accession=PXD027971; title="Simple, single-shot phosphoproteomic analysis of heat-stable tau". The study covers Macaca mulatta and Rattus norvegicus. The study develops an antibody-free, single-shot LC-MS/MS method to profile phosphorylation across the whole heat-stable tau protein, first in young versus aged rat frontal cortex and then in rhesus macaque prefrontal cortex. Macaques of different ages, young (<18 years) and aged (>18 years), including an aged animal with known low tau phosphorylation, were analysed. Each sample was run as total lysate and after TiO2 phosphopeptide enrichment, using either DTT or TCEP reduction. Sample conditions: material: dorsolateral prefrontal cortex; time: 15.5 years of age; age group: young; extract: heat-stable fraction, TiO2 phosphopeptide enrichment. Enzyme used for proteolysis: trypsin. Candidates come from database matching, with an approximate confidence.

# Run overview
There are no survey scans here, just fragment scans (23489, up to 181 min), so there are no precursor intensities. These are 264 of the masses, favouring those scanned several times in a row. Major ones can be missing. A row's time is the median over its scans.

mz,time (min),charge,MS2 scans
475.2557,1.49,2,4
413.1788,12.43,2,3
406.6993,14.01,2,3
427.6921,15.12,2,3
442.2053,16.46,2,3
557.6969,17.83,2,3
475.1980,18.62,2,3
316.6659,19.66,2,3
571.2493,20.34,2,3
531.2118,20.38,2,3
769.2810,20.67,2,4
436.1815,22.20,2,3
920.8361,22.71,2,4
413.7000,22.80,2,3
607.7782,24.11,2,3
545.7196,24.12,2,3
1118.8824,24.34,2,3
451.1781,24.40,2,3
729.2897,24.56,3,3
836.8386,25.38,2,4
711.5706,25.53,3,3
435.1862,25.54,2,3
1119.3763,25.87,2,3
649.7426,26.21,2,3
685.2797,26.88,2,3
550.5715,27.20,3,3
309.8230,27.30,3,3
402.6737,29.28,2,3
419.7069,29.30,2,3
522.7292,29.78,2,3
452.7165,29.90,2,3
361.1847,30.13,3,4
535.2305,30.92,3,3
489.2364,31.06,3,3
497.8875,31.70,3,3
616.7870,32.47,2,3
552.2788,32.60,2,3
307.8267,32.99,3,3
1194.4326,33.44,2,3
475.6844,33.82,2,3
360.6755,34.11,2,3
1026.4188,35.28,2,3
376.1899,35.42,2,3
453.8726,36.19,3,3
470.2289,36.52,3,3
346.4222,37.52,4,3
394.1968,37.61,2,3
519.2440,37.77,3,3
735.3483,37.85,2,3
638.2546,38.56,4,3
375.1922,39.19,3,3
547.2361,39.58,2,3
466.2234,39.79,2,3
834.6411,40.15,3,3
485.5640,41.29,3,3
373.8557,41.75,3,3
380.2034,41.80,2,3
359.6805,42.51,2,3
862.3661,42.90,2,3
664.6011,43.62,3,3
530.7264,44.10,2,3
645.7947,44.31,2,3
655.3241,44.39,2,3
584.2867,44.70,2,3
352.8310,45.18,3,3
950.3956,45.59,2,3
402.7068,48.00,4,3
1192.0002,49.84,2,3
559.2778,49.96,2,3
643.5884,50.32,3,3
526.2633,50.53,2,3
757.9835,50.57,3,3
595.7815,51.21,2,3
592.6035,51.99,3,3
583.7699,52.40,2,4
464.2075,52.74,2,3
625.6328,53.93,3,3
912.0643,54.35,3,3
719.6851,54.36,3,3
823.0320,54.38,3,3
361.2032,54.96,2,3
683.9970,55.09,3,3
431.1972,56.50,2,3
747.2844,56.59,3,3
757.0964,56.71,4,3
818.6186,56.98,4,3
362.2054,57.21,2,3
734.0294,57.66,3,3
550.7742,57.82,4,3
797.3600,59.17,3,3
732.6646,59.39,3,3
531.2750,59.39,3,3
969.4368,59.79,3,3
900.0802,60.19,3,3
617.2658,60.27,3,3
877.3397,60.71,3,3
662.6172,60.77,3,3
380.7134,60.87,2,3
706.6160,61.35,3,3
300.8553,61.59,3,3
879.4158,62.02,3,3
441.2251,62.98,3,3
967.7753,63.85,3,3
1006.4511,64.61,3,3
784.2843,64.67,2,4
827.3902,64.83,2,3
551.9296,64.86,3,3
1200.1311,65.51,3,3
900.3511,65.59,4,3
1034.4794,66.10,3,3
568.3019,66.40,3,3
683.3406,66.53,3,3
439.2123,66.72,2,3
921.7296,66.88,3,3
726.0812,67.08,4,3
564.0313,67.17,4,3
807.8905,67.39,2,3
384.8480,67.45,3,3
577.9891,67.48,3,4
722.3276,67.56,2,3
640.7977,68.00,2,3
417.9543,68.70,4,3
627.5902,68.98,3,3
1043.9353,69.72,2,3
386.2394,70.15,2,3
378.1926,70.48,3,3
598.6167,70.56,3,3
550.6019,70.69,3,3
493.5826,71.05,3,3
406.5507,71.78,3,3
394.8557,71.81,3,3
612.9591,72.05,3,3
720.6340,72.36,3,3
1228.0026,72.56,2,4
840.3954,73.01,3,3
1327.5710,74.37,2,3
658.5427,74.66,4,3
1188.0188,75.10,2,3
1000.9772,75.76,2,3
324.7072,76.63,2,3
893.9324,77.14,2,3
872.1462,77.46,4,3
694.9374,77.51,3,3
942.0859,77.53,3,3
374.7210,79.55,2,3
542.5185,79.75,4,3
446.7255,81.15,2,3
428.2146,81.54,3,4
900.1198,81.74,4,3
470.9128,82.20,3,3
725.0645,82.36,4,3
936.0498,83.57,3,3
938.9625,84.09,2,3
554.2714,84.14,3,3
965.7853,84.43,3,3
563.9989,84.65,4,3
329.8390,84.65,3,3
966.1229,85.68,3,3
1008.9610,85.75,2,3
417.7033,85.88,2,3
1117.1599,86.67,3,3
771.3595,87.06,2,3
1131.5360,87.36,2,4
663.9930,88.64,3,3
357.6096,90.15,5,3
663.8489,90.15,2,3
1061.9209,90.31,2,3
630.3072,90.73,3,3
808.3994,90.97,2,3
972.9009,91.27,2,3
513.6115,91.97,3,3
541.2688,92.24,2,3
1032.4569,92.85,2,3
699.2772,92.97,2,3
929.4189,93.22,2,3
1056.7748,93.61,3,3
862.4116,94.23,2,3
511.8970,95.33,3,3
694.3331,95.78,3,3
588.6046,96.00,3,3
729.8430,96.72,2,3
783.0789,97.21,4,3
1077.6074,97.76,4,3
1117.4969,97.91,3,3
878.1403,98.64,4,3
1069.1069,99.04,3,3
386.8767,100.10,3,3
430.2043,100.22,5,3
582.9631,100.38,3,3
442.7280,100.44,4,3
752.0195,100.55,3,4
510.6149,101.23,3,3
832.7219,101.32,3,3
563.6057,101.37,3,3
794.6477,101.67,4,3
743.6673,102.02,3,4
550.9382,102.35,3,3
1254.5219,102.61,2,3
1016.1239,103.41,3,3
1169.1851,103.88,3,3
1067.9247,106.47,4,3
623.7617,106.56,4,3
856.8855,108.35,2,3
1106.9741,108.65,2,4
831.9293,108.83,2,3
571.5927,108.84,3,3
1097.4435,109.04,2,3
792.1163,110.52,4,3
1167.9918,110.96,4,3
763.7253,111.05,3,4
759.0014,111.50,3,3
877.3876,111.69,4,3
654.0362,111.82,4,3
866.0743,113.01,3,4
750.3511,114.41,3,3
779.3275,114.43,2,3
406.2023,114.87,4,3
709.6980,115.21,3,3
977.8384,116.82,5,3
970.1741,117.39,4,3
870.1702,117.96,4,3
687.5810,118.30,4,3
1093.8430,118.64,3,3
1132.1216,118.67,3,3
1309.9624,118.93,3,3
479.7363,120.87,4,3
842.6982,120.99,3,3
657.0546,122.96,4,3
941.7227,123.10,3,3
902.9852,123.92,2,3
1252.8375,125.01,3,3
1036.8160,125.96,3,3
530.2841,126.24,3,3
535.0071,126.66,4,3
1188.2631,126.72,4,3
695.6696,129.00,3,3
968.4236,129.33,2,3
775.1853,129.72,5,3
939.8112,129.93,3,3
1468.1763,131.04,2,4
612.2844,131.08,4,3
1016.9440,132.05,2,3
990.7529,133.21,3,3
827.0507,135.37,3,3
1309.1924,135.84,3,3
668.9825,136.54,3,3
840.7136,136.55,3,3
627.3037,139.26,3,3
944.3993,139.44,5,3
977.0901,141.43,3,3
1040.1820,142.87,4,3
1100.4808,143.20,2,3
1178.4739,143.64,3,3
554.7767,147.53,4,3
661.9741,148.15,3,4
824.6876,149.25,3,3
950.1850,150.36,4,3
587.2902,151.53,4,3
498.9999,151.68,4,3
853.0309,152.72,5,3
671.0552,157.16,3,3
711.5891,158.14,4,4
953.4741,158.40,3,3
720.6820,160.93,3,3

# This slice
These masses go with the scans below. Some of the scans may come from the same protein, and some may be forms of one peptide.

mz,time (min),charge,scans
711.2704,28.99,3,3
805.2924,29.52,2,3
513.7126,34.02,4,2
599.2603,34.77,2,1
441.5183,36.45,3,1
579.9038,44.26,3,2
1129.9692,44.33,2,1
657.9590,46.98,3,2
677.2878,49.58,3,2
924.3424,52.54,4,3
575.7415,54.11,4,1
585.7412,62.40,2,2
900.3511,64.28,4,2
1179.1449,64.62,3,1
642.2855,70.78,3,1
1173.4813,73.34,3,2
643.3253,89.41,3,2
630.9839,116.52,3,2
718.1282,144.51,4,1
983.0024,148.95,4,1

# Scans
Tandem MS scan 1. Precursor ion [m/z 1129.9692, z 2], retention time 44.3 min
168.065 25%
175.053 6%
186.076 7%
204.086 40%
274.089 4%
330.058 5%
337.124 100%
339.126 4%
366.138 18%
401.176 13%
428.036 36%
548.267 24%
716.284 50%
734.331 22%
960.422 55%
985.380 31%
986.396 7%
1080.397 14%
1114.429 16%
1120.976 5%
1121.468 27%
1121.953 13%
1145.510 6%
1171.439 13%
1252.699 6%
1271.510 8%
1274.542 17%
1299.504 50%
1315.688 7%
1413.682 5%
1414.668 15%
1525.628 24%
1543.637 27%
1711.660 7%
Peptide: REDEGEPGDEGQPEGEGSQEK
Posterior probability: 90%
Competing matches: none
Labelled peaks:
548.27,y5
734.33,y7
960.42,y9
1145.51,y11
1274.54,y12
1543.64,y15
401.18,b3
716.28,b6
985.38,b9
1114.43,b10
1171.44,b11
1299.50,b12
1711.66,b16
1271.51,a12
1120.98,p-H2O++
1121.47,p-NH3++

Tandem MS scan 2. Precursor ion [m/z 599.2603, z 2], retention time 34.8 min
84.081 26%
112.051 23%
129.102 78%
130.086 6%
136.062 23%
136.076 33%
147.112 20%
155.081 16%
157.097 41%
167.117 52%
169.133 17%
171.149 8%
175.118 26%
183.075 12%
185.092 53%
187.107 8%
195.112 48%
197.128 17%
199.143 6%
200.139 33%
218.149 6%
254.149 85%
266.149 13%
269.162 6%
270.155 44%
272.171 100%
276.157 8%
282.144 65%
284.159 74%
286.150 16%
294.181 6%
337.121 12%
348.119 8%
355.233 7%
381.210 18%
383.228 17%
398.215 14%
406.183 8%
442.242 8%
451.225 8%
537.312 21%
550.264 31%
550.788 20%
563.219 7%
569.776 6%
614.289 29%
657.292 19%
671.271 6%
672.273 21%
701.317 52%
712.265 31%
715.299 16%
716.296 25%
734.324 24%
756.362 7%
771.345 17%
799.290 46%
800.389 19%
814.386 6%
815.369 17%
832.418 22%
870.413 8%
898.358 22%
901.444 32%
Peptide: no reliable match

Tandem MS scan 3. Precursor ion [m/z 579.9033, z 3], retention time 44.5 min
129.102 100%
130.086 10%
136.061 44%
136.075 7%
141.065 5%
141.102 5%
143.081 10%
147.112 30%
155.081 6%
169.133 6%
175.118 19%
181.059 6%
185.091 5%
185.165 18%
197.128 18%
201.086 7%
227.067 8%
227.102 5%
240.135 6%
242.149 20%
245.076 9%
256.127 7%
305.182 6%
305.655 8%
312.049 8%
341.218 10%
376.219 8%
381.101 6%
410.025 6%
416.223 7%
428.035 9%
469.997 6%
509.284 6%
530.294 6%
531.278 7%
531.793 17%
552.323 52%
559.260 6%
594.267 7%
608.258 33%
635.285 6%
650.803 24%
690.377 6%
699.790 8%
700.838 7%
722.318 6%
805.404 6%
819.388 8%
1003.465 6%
Peptide: AAVLS(ph)DS(ph)EDGEKASAK
Posterior probability: 99%
Competing matches: none
Labelled peaks:
147.11,y1
305.18,y3
376.22,y4
690.38,y7
805.40,y8
143.08,b2
242.15,b3
129.10,y1-H2O
130.09,y1-NH3
1003.47,y10-H3PO4
699.79,y13-H3PO4++

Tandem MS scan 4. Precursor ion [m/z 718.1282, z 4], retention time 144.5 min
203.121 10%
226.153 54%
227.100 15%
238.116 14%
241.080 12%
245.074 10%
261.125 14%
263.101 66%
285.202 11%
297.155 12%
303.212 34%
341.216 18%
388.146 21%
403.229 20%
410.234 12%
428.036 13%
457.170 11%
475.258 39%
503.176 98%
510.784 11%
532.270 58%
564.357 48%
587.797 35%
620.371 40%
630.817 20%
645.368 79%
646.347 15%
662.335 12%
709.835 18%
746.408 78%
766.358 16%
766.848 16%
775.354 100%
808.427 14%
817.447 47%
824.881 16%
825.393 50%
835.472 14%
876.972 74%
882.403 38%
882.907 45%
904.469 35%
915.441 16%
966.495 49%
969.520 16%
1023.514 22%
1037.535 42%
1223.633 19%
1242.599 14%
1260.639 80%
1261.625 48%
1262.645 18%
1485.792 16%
Peptide: KRPS(ph)LPSSPSPGLPKPSATSATLELDR
Posterior probability: 85%
Competing matches: none
Labelled peaks:
403.23,y3
532.27,y4
746.41,y6
817.45,y7
904.47,y8
1260.64,y12
630.82,y12++
1485.79,y14
876.97,y17++
646.35,y19+++
285.20,b2
662.34,b5
564.36,b5-H3PO4
835.47,b8-H3PO4
915.44,b8-H2O

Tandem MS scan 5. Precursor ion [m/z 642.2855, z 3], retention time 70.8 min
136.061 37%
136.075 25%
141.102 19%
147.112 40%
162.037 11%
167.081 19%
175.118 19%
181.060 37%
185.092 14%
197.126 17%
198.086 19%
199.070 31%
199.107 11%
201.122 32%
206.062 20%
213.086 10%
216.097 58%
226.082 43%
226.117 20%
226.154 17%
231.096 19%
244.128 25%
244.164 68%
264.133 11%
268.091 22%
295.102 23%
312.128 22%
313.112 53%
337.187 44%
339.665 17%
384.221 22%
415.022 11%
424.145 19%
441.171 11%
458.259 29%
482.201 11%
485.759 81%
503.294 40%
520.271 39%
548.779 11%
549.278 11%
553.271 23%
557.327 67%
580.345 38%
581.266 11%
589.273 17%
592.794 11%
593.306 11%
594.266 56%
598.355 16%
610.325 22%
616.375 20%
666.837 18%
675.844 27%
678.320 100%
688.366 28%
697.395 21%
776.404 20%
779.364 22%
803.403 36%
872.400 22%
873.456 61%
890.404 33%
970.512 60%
Peptide: ENSQLDTS(ph)PPC(cam)LGGNKK
Posterior probability: 85%
Competing matches: none
Labelled peaks:
147.11,y1
503.29,y5
616.38,y6
776.40,y7
873.46,y8
970.51,y9
485.76,y9++
520.27,y10-H3PO4++
226.08,b2-H2O
313.11,b3-H2O
441.17,b4-H2O
216.10,a2

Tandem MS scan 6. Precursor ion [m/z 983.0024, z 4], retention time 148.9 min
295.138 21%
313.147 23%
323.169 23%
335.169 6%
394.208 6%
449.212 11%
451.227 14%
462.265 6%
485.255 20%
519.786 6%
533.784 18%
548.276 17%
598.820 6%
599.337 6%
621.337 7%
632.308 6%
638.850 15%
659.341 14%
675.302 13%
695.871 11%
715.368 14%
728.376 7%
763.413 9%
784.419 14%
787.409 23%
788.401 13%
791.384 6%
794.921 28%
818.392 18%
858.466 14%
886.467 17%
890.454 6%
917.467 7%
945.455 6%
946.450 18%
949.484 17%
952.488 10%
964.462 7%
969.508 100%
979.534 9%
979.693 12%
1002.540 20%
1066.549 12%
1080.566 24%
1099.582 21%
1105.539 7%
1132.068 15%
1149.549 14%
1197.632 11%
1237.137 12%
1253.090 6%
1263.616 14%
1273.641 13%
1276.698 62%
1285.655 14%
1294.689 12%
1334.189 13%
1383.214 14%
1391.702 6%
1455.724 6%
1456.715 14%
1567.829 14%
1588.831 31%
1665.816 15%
Peptide: RYEPLQVT(ph)PPPPPLPSQYAQPSQPVTSASLHIHSK via the M+1 peak
Posterior probability: 90%
Competing matches: none
Labelled peaks:
621.34,y5
979.53,y9
1080.57,y10
1276.70,y12
638.85,y12++
1588.83,y15
794.92,y15++
1132.07,y21++
1237.14,y23++
1285.66,y24++
1334.19,y25++
449.21,b3
659.34,b5
787.41,b6
394.21,b6++
886.47,b7
1455.72,b12
1665.82,b14
969.51,b8-H3PO4
485.26,b8-H3PO4++
1066.55,b9-H3PO4
533.78,b9-H3PO4++
1567.83,b14-H3PO4
784.42,b14-H3PO4++
295.14,int(PSQ-H2O)
313.15,int(PSQ)
675.30,int(PSQYAQ)
1456.72,b12 isotope

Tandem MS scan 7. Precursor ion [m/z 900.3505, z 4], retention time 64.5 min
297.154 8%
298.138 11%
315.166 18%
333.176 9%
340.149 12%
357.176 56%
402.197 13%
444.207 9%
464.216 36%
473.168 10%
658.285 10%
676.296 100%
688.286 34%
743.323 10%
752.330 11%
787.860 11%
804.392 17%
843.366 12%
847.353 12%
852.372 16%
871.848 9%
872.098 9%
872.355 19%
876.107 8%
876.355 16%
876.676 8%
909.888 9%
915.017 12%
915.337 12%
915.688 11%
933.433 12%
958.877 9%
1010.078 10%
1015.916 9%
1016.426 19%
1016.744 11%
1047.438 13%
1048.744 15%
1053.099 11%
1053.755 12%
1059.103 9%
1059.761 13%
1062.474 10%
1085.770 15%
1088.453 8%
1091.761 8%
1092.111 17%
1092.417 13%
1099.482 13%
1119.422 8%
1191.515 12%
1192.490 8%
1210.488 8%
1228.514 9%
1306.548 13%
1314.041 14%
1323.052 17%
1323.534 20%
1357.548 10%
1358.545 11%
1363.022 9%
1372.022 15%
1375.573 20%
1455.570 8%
Peptide: NLESEGKPEDEGS(ph)TEDEAKS(ph)DEEEKPDMEGK
Posterior probability: 70%
Competing matches: NLESEGKPEDEGST(ph)EDEAKS(ph)DEEEKPDMEGK (prob. 30%)
Labelled peaks (top candidate):
333.18,y3
464.22,y4
676.30,y6
804.39,y7
933.43,y8
1062.47,y9
1191.52,y10
1306.55,y11
958.88,y16++
915.34,y23+++
357.18,b3
444.21,b4
1099.48,b10
315.17,y3-H2O
658.29,y6-H2O
1375.57,y12-H3PO4
688.29,y12-H3PO4++
752.33,y13-H3PO4++
787.86,y14-H3PO4++
852.37,y15-H3PO4++
909.89,y16-H3PO4++
1372.02,y24-H3PO4++
340.15,b3-NH3
402.20,int(SEGK)
473.17,int(PDME)

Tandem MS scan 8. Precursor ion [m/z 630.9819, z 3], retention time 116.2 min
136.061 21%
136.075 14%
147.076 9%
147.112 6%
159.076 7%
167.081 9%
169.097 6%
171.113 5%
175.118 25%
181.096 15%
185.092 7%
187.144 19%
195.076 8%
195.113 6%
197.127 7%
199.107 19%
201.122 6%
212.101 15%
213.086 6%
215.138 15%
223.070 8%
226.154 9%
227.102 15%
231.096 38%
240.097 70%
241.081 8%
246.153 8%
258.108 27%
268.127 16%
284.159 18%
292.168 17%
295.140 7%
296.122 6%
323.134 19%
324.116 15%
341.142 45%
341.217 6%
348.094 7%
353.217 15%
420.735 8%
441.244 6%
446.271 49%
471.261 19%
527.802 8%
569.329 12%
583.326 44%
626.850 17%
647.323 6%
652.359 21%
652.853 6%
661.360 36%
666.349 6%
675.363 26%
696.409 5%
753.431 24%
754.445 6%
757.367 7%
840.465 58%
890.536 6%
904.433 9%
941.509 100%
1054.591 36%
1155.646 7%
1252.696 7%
Peptide: EQTLS(ph)PTITSGLHSIAR
Posterior probability: 98%
Competing matches: none
Labelled peaks:
175.12,y1
246.15,y2
446.27,y4
583.33,y5
292.17,y5++
696.41,y6
753.43,y7
840.47,y8
420.74,y8++
941.51,y9
471.26,y9++
1054.59,y10
527.80,y10++
1155.65,y11
1252.70,y12
626.85,y12++
258.11,b2
661.36,y13-H3PO4++
240.10,b2-H2O
241.08,b2-NH3
341.14,b3-H2O
171.11,int(GL)
181.10,int(PT-H2O)
187.14,int(TL-CO)
197.13,int(TL-H2O)
199.11,int(PT)
201.12,int(SI)
215.14,int(TL)

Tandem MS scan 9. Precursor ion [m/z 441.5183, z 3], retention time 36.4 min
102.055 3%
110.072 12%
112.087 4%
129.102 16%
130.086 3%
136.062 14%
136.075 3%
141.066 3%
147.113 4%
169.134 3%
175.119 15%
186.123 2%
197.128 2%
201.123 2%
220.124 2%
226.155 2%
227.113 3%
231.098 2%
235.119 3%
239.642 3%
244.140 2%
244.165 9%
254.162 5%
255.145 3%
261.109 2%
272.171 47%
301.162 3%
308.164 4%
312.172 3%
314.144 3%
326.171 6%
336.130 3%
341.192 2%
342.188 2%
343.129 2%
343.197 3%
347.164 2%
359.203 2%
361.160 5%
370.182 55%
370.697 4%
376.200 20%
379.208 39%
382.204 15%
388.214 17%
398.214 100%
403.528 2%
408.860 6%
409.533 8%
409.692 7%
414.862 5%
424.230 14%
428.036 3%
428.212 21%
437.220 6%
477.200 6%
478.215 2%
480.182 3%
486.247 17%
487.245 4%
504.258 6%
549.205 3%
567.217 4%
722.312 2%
Peptide: SRGS(ph)PRYS(ph)PR
Posterior probability: 99%
Competing matches: none
Labelled peaks:
175.12,y1
272.17,y2
244.14,b2
301.16,b3
361.16,b6++
254.16,y2-H2O
255.15,y2-NH3
341.19,y3-H3PO4
504.26,y4-H3PO4
379.21,y6-H3PO4++
227.11,b2-NH3
370.18,b4-H3PO4
312.17,b6-H3PO4++
477.20,b8-H3PO4++
408.86,p-H3PO4+++
112.09,imm(R-NH3)
136.08,imm(Y)

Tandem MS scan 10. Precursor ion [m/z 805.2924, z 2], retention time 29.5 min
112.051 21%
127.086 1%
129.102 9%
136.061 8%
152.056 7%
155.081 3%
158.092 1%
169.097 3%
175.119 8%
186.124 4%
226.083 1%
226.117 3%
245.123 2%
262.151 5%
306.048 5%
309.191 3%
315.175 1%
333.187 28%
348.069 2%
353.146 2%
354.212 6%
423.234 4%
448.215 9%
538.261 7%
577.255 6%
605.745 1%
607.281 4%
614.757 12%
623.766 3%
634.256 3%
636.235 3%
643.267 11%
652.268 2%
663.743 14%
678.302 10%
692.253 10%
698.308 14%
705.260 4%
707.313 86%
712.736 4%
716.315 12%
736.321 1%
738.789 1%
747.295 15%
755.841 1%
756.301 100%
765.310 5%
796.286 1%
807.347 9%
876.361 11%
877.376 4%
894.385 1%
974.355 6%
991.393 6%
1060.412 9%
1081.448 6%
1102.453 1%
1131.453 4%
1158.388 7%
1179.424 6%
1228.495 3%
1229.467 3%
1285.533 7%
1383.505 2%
Peptide: KGPAS(ph)DS(ph)ETEDASR
Posterior probability: 99%
Competing matches: none
Labelled peaks:
175.12,y1
262.15,y2
333.19,y3
448.22,y4
577.26,y5
678.30,y6
807.35,y7
974.36,y8
712.74,y12++
186.12,b2
354.21,b4
636.24,b6
158.09,y1-NH3
245.12,y2-NH3
315.18,y3-H2O
876.36,y8-H3PO4
991.39,y9-H3PO4
1158.39,y10-H3PO4
663.74,y12-H3PO4++
1383.51,y13-H3PO4
692.25,y13-H3PO4++
169.10,b2-NH3
423.23,b5-H3PO4
538.26,b6-H3PO4
705.26,b7-H3PO4
1179.42,b11-H3PO4
756.30,p-H3PO4++
796.29,p-H2O++
127.09,int(GP-CO)
155.08,int(GP)
226.12,int(GPA)

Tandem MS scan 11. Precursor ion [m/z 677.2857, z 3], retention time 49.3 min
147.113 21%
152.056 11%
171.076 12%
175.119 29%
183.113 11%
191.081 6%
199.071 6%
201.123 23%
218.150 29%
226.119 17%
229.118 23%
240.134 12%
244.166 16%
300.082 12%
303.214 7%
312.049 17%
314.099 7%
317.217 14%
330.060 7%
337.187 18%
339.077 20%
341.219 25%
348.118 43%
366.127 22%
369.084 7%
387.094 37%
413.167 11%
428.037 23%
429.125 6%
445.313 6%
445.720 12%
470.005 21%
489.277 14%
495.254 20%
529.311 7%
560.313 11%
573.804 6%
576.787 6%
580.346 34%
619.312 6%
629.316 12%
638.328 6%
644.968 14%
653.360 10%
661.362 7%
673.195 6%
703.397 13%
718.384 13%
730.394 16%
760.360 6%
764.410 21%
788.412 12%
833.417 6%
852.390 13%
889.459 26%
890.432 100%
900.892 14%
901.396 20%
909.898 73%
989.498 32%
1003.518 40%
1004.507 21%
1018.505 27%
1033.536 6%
Peptide: LDS(ph)DEDEKEGEEEKVAK
Posterior probability: 99%
Competing matches: none
Labelled peaks:
147.11,y1
218.15,y2
317.22,y3
445.31,y4
703.40,y6
889.46,y8
1018.51,y9
573.80,y10++
638.33,y11++
760.36,y13++
229.12,b2
629.32,y11-H2O++
852.39,y15-H3PO4++
909.90,y16-H3PO4++
413.17,b4-H3PO4
201.12,a2

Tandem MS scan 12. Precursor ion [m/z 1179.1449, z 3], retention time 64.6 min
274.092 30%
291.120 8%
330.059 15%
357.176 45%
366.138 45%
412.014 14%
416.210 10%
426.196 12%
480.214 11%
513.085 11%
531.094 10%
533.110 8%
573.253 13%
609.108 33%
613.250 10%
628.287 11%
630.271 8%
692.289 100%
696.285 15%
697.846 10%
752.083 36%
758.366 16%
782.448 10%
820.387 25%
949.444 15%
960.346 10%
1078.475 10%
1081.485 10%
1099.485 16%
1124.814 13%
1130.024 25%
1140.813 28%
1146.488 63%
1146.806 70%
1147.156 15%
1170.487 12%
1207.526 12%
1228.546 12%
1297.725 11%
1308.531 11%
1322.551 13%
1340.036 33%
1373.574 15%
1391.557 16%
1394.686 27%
Peptide: NLESEGKPEDEGSTEDEAKS(ph)DEEEKPDM(ox)EGK via the M+1 peak
Posterior probability: 75%
Competing matches: NLESEGKPEDEGS(ph)TEDEAKSDEEEKPDM(ox)EGK via the M+1 peak (prob. 10%); NLESEGKPEDEGST(ph)EDEAKSDEEEKPDM(ox)EGK via the M+1 peak (prob. 5%)
Labelled peaks (top candidate):
480.21,y4
692.29,y6
820.39,y7
949.44,y8
1078.48,y9
1207.53,y10
1322.55,y11
357.18,b3
573.25,b5
630.27,b6
758.37,b7
1099.49,b10
1228.55,b11
1391.56,y12-H3PO4
696.29,y12-H3PO4++
1340.04,y24-H3PO4++
426.20,b4-H2O
613.25,b6-NH3
1081.49,b10-H2O

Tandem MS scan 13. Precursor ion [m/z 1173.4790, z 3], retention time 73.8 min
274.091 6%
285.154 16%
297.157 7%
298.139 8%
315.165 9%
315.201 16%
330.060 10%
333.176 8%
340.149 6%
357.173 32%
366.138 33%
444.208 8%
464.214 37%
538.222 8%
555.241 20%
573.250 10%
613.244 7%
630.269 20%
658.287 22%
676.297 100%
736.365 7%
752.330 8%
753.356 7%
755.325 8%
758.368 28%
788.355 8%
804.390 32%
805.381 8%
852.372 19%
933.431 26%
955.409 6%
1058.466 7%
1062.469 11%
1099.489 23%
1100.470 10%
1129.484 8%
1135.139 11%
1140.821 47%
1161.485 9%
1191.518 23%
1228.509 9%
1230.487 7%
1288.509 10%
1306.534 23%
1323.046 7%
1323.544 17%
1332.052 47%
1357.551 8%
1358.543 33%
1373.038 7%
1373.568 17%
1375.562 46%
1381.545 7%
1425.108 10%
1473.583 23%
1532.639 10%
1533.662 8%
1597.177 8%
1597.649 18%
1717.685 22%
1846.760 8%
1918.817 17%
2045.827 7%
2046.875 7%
Peptide: NLESEGKPEDEGSTEDEAKS(ph)DEEEKPDMEGK
Posterior probability: 99%
Competing matches: none
Labelled peaks:
333.18,y3
464.21,y4
676.30,y6
804.39,y7
933.43,y8
1062.47,y9
1191.52,y10
1306.53,y11
2045.83,y17
1473.58,y26++
357.17,b3
444.21,b4
573.25,b5
630.27,b6
758.37,b7
1099.49,b10
1228.51,b11
1717.69,b16
1846.76,b17
315.17,y3-H2O
658.29,y6-H2O
1375.56,y12-H3PO4
752.33,y13-H3PO4++
852.37,y15-H3PO4++
1161.49,y21-H3PO4++
1332.05,y24-H3PO4++
1532.64,y28-H3PO4++
1597.18,y29-H3PO4++
340.15,b3-NH3
555.24,b5-H2O
613.24,b6-NH3
1140.82,p-H3PO4+++

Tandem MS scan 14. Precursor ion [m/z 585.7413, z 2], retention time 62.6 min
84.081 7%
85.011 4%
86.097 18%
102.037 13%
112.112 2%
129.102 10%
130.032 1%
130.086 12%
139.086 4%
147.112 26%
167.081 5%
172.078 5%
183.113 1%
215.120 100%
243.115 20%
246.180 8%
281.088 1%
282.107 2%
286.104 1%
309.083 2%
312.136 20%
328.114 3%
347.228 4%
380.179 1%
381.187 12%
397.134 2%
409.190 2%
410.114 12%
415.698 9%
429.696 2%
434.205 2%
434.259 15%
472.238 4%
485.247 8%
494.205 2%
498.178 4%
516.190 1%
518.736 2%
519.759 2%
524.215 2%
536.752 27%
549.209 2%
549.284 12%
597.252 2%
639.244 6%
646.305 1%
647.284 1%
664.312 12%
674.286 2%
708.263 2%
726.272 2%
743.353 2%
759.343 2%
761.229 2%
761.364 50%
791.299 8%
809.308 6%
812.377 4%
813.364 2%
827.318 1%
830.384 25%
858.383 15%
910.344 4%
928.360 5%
Peptide: unassigned

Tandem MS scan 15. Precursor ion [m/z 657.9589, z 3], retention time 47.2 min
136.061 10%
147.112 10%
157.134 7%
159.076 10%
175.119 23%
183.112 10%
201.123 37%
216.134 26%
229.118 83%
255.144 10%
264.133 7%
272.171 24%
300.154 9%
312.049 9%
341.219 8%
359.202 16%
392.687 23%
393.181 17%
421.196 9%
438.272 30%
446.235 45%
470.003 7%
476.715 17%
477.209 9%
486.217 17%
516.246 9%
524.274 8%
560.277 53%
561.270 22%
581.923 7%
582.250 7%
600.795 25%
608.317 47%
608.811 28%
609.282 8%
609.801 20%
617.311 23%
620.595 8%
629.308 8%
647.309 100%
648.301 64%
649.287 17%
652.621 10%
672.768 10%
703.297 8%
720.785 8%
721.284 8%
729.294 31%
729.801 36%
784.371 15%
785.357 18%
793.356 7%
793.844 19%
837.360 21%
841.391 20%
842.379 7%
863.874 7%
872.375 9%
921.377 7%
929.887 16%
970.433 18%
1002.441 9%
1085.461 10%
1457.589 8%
Peptide: IDASKNEEDEGHSNSSPR
Posterior probability: 99%
Competing matches: none
Labelled peaks:
175.12,y1
272.17,y2
359.20,y3
446.24,y4
560.28,y5
647.31,y6
784.37,y7
392.69,y7++
841.39,y8
421.20,y8++
970.43,y9
1085.46,y10
1457.59,y13
729.29,y13++
793.36,y14++
872.38,y16++
581.92,y16+++
929.89,y17++
229.12,b2
300.15,b3
1002.44,b9
255.14,y2-NH3
629.31,y6-H2O
476.72,y9-H2O++
477.21,y9-NH3++
720.79,y13-NH3++
863.87,y16-NH3++
921.38,y17-NH3++
201.12,a2
159.08,int(AS)
216.13,int(SK)
721.28,y13-NH3++ isotope
729.80,y13++ isotope

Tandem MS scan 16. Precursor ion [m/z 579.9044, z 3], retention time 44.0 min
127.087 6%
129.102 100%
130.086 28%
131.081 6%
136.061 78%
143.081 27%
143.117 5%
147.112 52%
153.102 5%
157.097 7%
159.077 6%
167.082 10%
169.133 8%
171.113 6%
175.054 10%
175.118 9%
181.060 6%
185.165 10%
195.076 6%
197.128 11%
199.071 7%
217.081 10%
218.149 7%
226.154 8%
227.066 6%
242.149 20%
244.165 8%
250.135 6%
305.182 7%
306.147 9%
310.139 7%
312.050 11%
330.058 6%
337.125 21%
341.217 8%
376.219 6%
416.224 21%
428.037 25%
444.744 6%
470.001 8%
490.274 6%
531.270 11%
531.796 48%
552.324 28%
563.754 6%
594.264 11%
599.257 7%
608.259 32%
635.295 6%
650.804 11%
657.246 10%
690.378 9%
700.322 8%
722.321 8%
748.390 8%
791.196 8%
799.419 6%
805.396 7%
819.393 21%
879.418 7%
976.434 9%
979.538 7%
Same precursor as scan 3. Shared peaks include that scan's b2, b3, y1, y3, y4, y7 and y8.
Peptide: AAVLS(ph)DS(ph)EDGEKASAK
Posterior probability: 99%
Competing matches: none
Labelled peaks:
147.11,y1
218.15,y2
305.18,y3
376.22,y4
690.38,y7
805.40,y8
143.08,b2
242.15,b3
129.10,y1-H2O
130.09,y1-NH3

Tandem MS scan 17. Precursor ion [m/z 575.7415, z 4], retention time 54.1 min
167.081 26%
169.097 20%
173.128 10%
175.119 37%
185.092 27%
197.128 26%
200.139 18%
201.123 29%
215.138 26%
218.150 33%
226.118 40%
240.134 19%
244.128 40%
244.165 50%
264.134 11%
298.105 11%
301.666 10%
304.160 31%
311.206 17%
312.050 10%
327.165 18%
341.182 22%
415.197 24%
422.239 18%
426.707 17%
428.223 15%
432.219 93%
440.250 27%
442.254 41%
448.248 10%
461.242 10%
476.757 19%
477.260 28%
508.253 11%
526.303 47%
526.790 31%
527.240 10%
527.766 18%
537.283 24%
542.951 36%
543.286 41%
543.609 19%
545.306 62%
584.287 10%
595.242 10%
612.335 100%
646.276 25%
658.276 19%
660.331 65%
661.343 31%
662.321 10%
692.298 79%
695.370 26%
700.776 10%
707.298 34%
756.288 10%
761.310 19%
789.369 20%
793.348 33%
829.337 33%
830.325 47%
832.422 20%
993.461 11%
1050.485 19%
Peptide: TDRGTDDS(ph)PRDSQEDLQER
Posterior probability: 95%
Competing matches: none
Labelled peaks:
175.12,y1
304.16,y2
432.22,y3
545.31,y4
660.33,y5
789.37,y6
646.28,b6
761.31,b7
756.29,b13++
415.20,y3-NH3
993.46,y17-H3PO4++
830.33,b8-H3PO4
707.30,b13-H3PO4++
829.34,b15-H3PO4++

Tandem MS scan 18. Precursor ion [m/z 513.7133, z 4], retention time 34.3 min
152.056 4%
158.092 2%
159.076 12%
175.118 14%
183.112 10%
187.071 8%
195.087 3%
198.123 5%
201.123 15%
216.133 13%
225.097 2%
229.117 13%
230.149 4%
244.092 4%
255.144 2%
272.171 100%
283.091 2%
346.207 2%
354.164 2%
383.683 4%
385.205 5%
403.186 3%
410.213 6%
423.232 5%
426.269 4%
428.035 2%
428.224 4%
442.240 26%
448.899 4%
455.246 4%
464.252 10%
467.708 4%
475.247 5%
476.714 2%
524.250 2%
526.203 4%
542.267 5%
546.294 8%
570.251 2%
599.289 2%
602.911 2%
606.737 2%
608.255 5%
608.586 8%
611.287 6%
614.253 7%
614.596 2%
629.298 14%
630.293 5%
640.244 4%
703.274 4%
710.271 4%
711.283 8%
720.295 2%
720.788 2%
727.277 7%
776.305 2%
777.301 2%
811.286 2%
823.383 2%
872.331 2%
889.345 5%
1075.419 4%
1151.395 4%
Relative to scan 15, this peptide measures about 79.97 Da heavier. Recurring here: scan 15's b2, y1 and y2. Shifted by that mass: scan 15's y4 to 526.20, y5 to 640.24, y6 to 727.28.
Peptide: IDASKNEEDEGHSNSS(ph)PR
Posterior probability: 90%
Competing matches: IDASKNEEDEGHSNS(ph)SPR (prob. 10%)
Labelled peaks (top candidate):
175.12,y1
272.17,y2
526.20,y4
640.24,y5
727.28,y6
229.12,b2
158.09,y1-NH3
255.14,y2-NH3
428.22,y4-H3PO4
542.27,y5-H3PO4
629.30,y6-H3PO4
383.68,y7-H3PO4++
823.38,y8-H3PO4
476.71,y9-H3PO4++
720.30,y13-H3PO4++
201.12,a2
159.08,int(AS)
187.07,int(DA)
195.09,int(GH)
198.12,int(SK-H2O)
216.13,int(SK)
225.10,int(HS)
244.09,int(NE)

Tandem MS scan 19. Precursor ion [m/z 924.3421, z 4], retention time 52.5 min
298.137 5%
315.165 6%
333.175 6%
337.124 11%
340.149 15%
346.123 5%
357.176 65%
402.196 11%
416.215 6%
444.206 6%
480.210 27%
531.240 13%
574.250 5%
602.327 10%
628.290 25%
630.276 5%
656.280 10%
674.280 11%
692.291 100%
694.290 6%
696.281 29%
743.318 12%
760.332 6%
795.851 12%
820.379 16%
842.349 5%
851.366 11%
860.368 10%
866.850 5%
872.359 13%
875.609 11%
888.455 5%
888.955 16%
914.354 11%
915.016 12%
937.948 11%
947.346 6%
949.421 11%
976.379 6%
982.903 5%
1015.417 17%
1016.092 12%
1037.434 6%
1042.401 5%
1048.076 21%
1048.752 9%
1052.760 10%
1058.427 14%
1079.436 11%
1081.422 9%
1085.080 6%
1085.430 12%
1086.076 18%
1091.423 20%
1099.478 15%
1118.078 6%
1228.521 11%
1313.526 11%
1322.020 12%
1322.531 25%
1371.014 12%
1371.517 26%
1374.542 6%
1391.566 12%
Compared with scan 13, this peptide measures about 175.92 Da heavier. The peaks in common include scan 13's b3, b4, b6, b10, b11 and y3.
Peptide: NLESEGKPEDEGS(ph)T(ph)EDEAKS(ph)DEEEKPDM(ox)EGK
Posterior probability: 90%
Competing matches: none
Labelled peaks:
333.18,y3
480.21,y4
692.29,y6
820.38,y7
949.42,y8
1322.53,y11
357.18,b3
444.21,b4
630.28,b6
1099.48,b10
1228.52,b11
315.17,y3-H2O
531.24,y5-CH4SO
628.29,y6-CH4SO
674.28,y6-H2O
1391.57,y12-H3PO4
696.28,y12-H3PO4++
760.33,y13-H3PO4++
795.85,y14-H3PO4++
860.37,y15-H3PO4++
340.15,b3-NH3
416.22,a4
346.12,int(ESE)
402.20,int(SEGK)

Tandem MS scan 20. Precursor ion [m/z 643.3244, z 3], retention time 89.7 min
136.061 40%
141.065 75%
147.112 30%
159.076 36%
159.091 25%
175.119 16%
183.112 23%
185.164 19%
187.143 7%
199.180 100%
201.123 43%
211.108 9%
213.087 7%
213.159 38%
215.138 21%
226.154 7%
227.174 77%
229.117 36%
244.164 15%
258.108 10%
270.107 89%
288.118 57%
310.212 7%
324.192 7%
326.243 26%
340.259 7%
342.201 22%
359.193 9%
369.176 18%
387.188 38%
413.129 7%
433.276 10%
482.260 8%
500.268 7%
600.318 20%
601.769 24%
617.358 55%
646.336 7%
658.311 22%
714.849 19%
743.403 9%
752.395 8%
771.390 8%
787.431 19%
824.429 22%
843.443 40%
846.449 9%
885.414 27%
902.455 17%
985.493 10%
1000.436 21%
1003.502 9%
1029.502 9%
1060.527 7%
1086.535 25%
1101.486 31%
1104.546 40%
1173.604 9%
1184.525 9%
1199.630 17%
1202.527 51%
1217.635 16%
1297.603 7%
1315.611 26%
Peptide: GTEVIIITTDTS(ph)PSGTKK
Posterior probability: 90%
Competing matches: GTEVIIITTDT(ph)SPSGTKK (prob. 10%)
Labelled peaks (top candidate):
147.11,y1
433.28,y4
617.36,y6
885.41,y8
1000.44,y9
1101.49,y10
1202.53,y11
601.77,y11++
1315.61,y12
658.31,y12++
714.85,y13++
771.39,y14++
159.08,b2
288.12,b3
387.19,b4
500.27,b5
787.43,y8-H3PO4
902.46,y9-H3PO4
1003.50,y10-H3PO4
1104.55,y11-H3PO4
1184.53,y11-H2O
1217.64,y12-H3PO4
1297.60,y12-H2O
141.07,b2-H2O
270.11,b3-H2O
369.18,b4-H2O
482.26,b5-H2O
359.19,a4
185.16,int(VI-CO)
187.14,int(IT-CO)
199.18,int(II-CO)
201.12,int(EV-CO)
211.11,int(EV-H2O)
213.16,int(VI)
215.14,int(IT)
227.17,int(II)
229.12,int(EV)
324.19,int(EVI-H2O)
326.24,int(VII)
340.26,int(III)
342.20,int(EVI)

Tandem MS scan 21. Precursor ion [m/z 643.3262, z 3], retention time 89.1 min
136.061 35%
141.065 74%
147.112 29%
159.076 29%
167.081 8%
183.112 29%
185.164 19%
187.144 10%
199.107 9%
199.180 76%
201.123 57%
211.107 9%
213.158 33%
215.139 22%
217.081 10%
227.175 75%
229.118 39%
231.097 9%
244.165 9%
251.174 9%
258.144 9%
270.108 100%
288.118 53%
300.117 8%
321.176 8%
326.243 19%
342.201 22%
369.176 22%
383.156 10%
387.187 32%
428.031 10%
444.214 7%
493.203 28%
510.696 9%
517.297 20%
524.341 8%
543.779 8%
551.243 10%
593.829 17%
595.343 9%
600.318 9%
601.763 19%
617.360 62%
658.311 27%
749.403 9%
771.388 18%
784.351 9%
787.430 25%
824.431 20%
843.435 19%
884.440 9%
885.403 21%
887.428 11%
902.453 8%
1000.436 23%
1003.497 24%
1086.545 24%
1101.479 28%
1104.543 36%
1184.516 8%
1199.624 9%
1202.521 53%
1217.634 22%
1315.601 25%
The same precursor as scan 20. Recurring here: scan 20's y8, y9, y10, y11, y11++, y12, y12++ and y14++.
Peptide: GTEVIIITTDTS(ph)PSGTKK
Posterior probability: 95%
Competing matches: none
Labelled peaks:
147.11,y1
617.36,y6
784.35,y7
885.40,y8
1000.44,y9
1101.48,y10
551.24,y10++
1202.52,y11
601.76,y11++
1315.60,y12
658.31,y12++
771.39,y14++
159.08,b2
288.12,b3
387.19,b4
787.43,y8-H3PO4
902.45,y9-H3PO4
1003.50,y10-H3PO4
1104.54,y11-H3PO4
1184.52,y11-H2O
1217.63,y12-H3PO4
141.07,b2-H2O
270.11,b3-H2O
369.18,b4-H2O
595.34,b6-H2O
185.16,int(VI-CO)
187.14,int(IT-CO)
199.18,int(II-CO)
201.12,int(EV-CO)
211.11,int(EV-H2O)
213.16,int(VI)
215.14,int(IT)
217.08,int(TD)
227.18,int(II)
229.12,int(EV)
231.10,int(TE)
326.24,int(VII)
342.20,int(EVI)

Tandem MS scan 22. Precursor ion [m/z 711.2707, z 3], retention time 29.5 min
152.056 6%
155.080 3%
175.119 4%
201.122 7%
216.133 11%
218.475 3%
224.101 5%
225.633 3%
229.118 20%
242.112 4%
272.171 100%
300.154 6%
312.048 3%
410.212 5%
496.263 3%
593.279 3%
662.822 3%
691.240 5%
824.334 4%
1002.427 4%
Peptide: IDASKNEEDEGHS(ph)NSS(ph)PR
Posterior probability: 45%
Competing matches: IDASKNEEDEGHSNS(ph)S(ph)PR (prob. 35%); IDAS(ph)KNEEDEGHSNSS(ph)PR (prob. 5%)
Labelled peaks (top candidate):
175.12,y1
272.17,y2
229.12,b2
300.15,b3
1002.43,b9
201.12,a2
216.13,int(SK)

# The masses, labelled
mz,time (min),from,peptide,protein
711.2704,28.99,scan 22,IDASKNEEDEGHS(ph)NSS(ph)PR (site uncertain),HNRNPD
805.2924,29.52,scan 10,KGPAS(ph)DS(ph)ETEDASR,IWS1
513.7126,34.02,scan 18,IDASKNEEDEGHSNSS(ph)PR (site uncertain),HNRNPD
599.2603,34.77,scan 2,unlabelled,-
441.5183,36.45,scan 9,SRGS(ph)PRYS(ph)PR,Srsf1
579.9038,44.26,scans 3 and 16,AAVLS(ph)DS(ph)EDGEKASAK,IWS1
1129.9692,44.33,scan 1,REDEGEPGDEGQPEGEGSQEK,TCEAL5
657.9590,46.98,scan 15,IDASKNEEDEGHSNSSPR,HNRNPD
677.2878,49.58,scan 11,LDS(ph)DEDEKEGEEEKVAK,IWS1
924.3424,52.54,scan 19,NLESEGKPEDEGS(ph)T(ph)EDEAKS(ph)DEEEKPDM(ox)EGK,TCEAL5
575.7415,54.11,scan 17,TDRGTDDS(ph)PRDSQEDLQER,TCEAL5
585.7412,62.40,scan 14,unlabelled,-
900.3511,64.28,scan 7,NLESEGKPEDEGS(ph)TEDEAKS(ph)DEEEKPDMEGK (site uncertain),TCEAL5
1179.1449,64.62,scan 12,NLESEGKPEDEGSTEDEAKS(ph)DEEEKPDM(ox)EGK via the M+1 peak (site uncertain),TCEAL5
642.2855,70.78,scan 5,ENSQLDTS(ph)PPC(cam)LGGNKK,BOLA1
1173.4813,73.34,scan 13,NLESEGKPEDEGSTEDEAKS(ph)DEEEKPDMEGK,TCEAL5
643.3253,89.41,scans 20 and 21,GTEVIIITTDTS(ph)PSGTKK,ANKRD34A
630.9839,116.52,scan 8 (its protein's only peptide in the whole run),EQTLS(ph)PTITSGLHSIAR,SEC31A (rests on one peptide)
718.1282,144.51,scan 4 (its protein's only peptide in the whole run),KRPS(ph)LPSSPSPGLPKPSATSATLELDR,TGFB1I1 (rests on one peptide)
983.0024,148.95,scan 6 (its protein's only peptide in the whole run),RYEPLQVT(ph)PPPPPLPSQYAQPSQPVTSASLHIHSK via the M+1 peak,TJP1 (rests on one peptide)

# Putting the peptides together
- Scans 1, 7, 12, 13, 17 and 19: 3 peptides of Transcription elongation factor A like 5 (TCEAL5, F6XD25). These scans cover residues 17-47, 54-74 and 120-138 of its 206 residues.
- Scans 3, 10, 11 and 16: 3 peptides of Protein IWS1 homolog (IWS1, G7NB48). These scans cover residues 309-322, 375-391 and 394-409 of its 819 residues.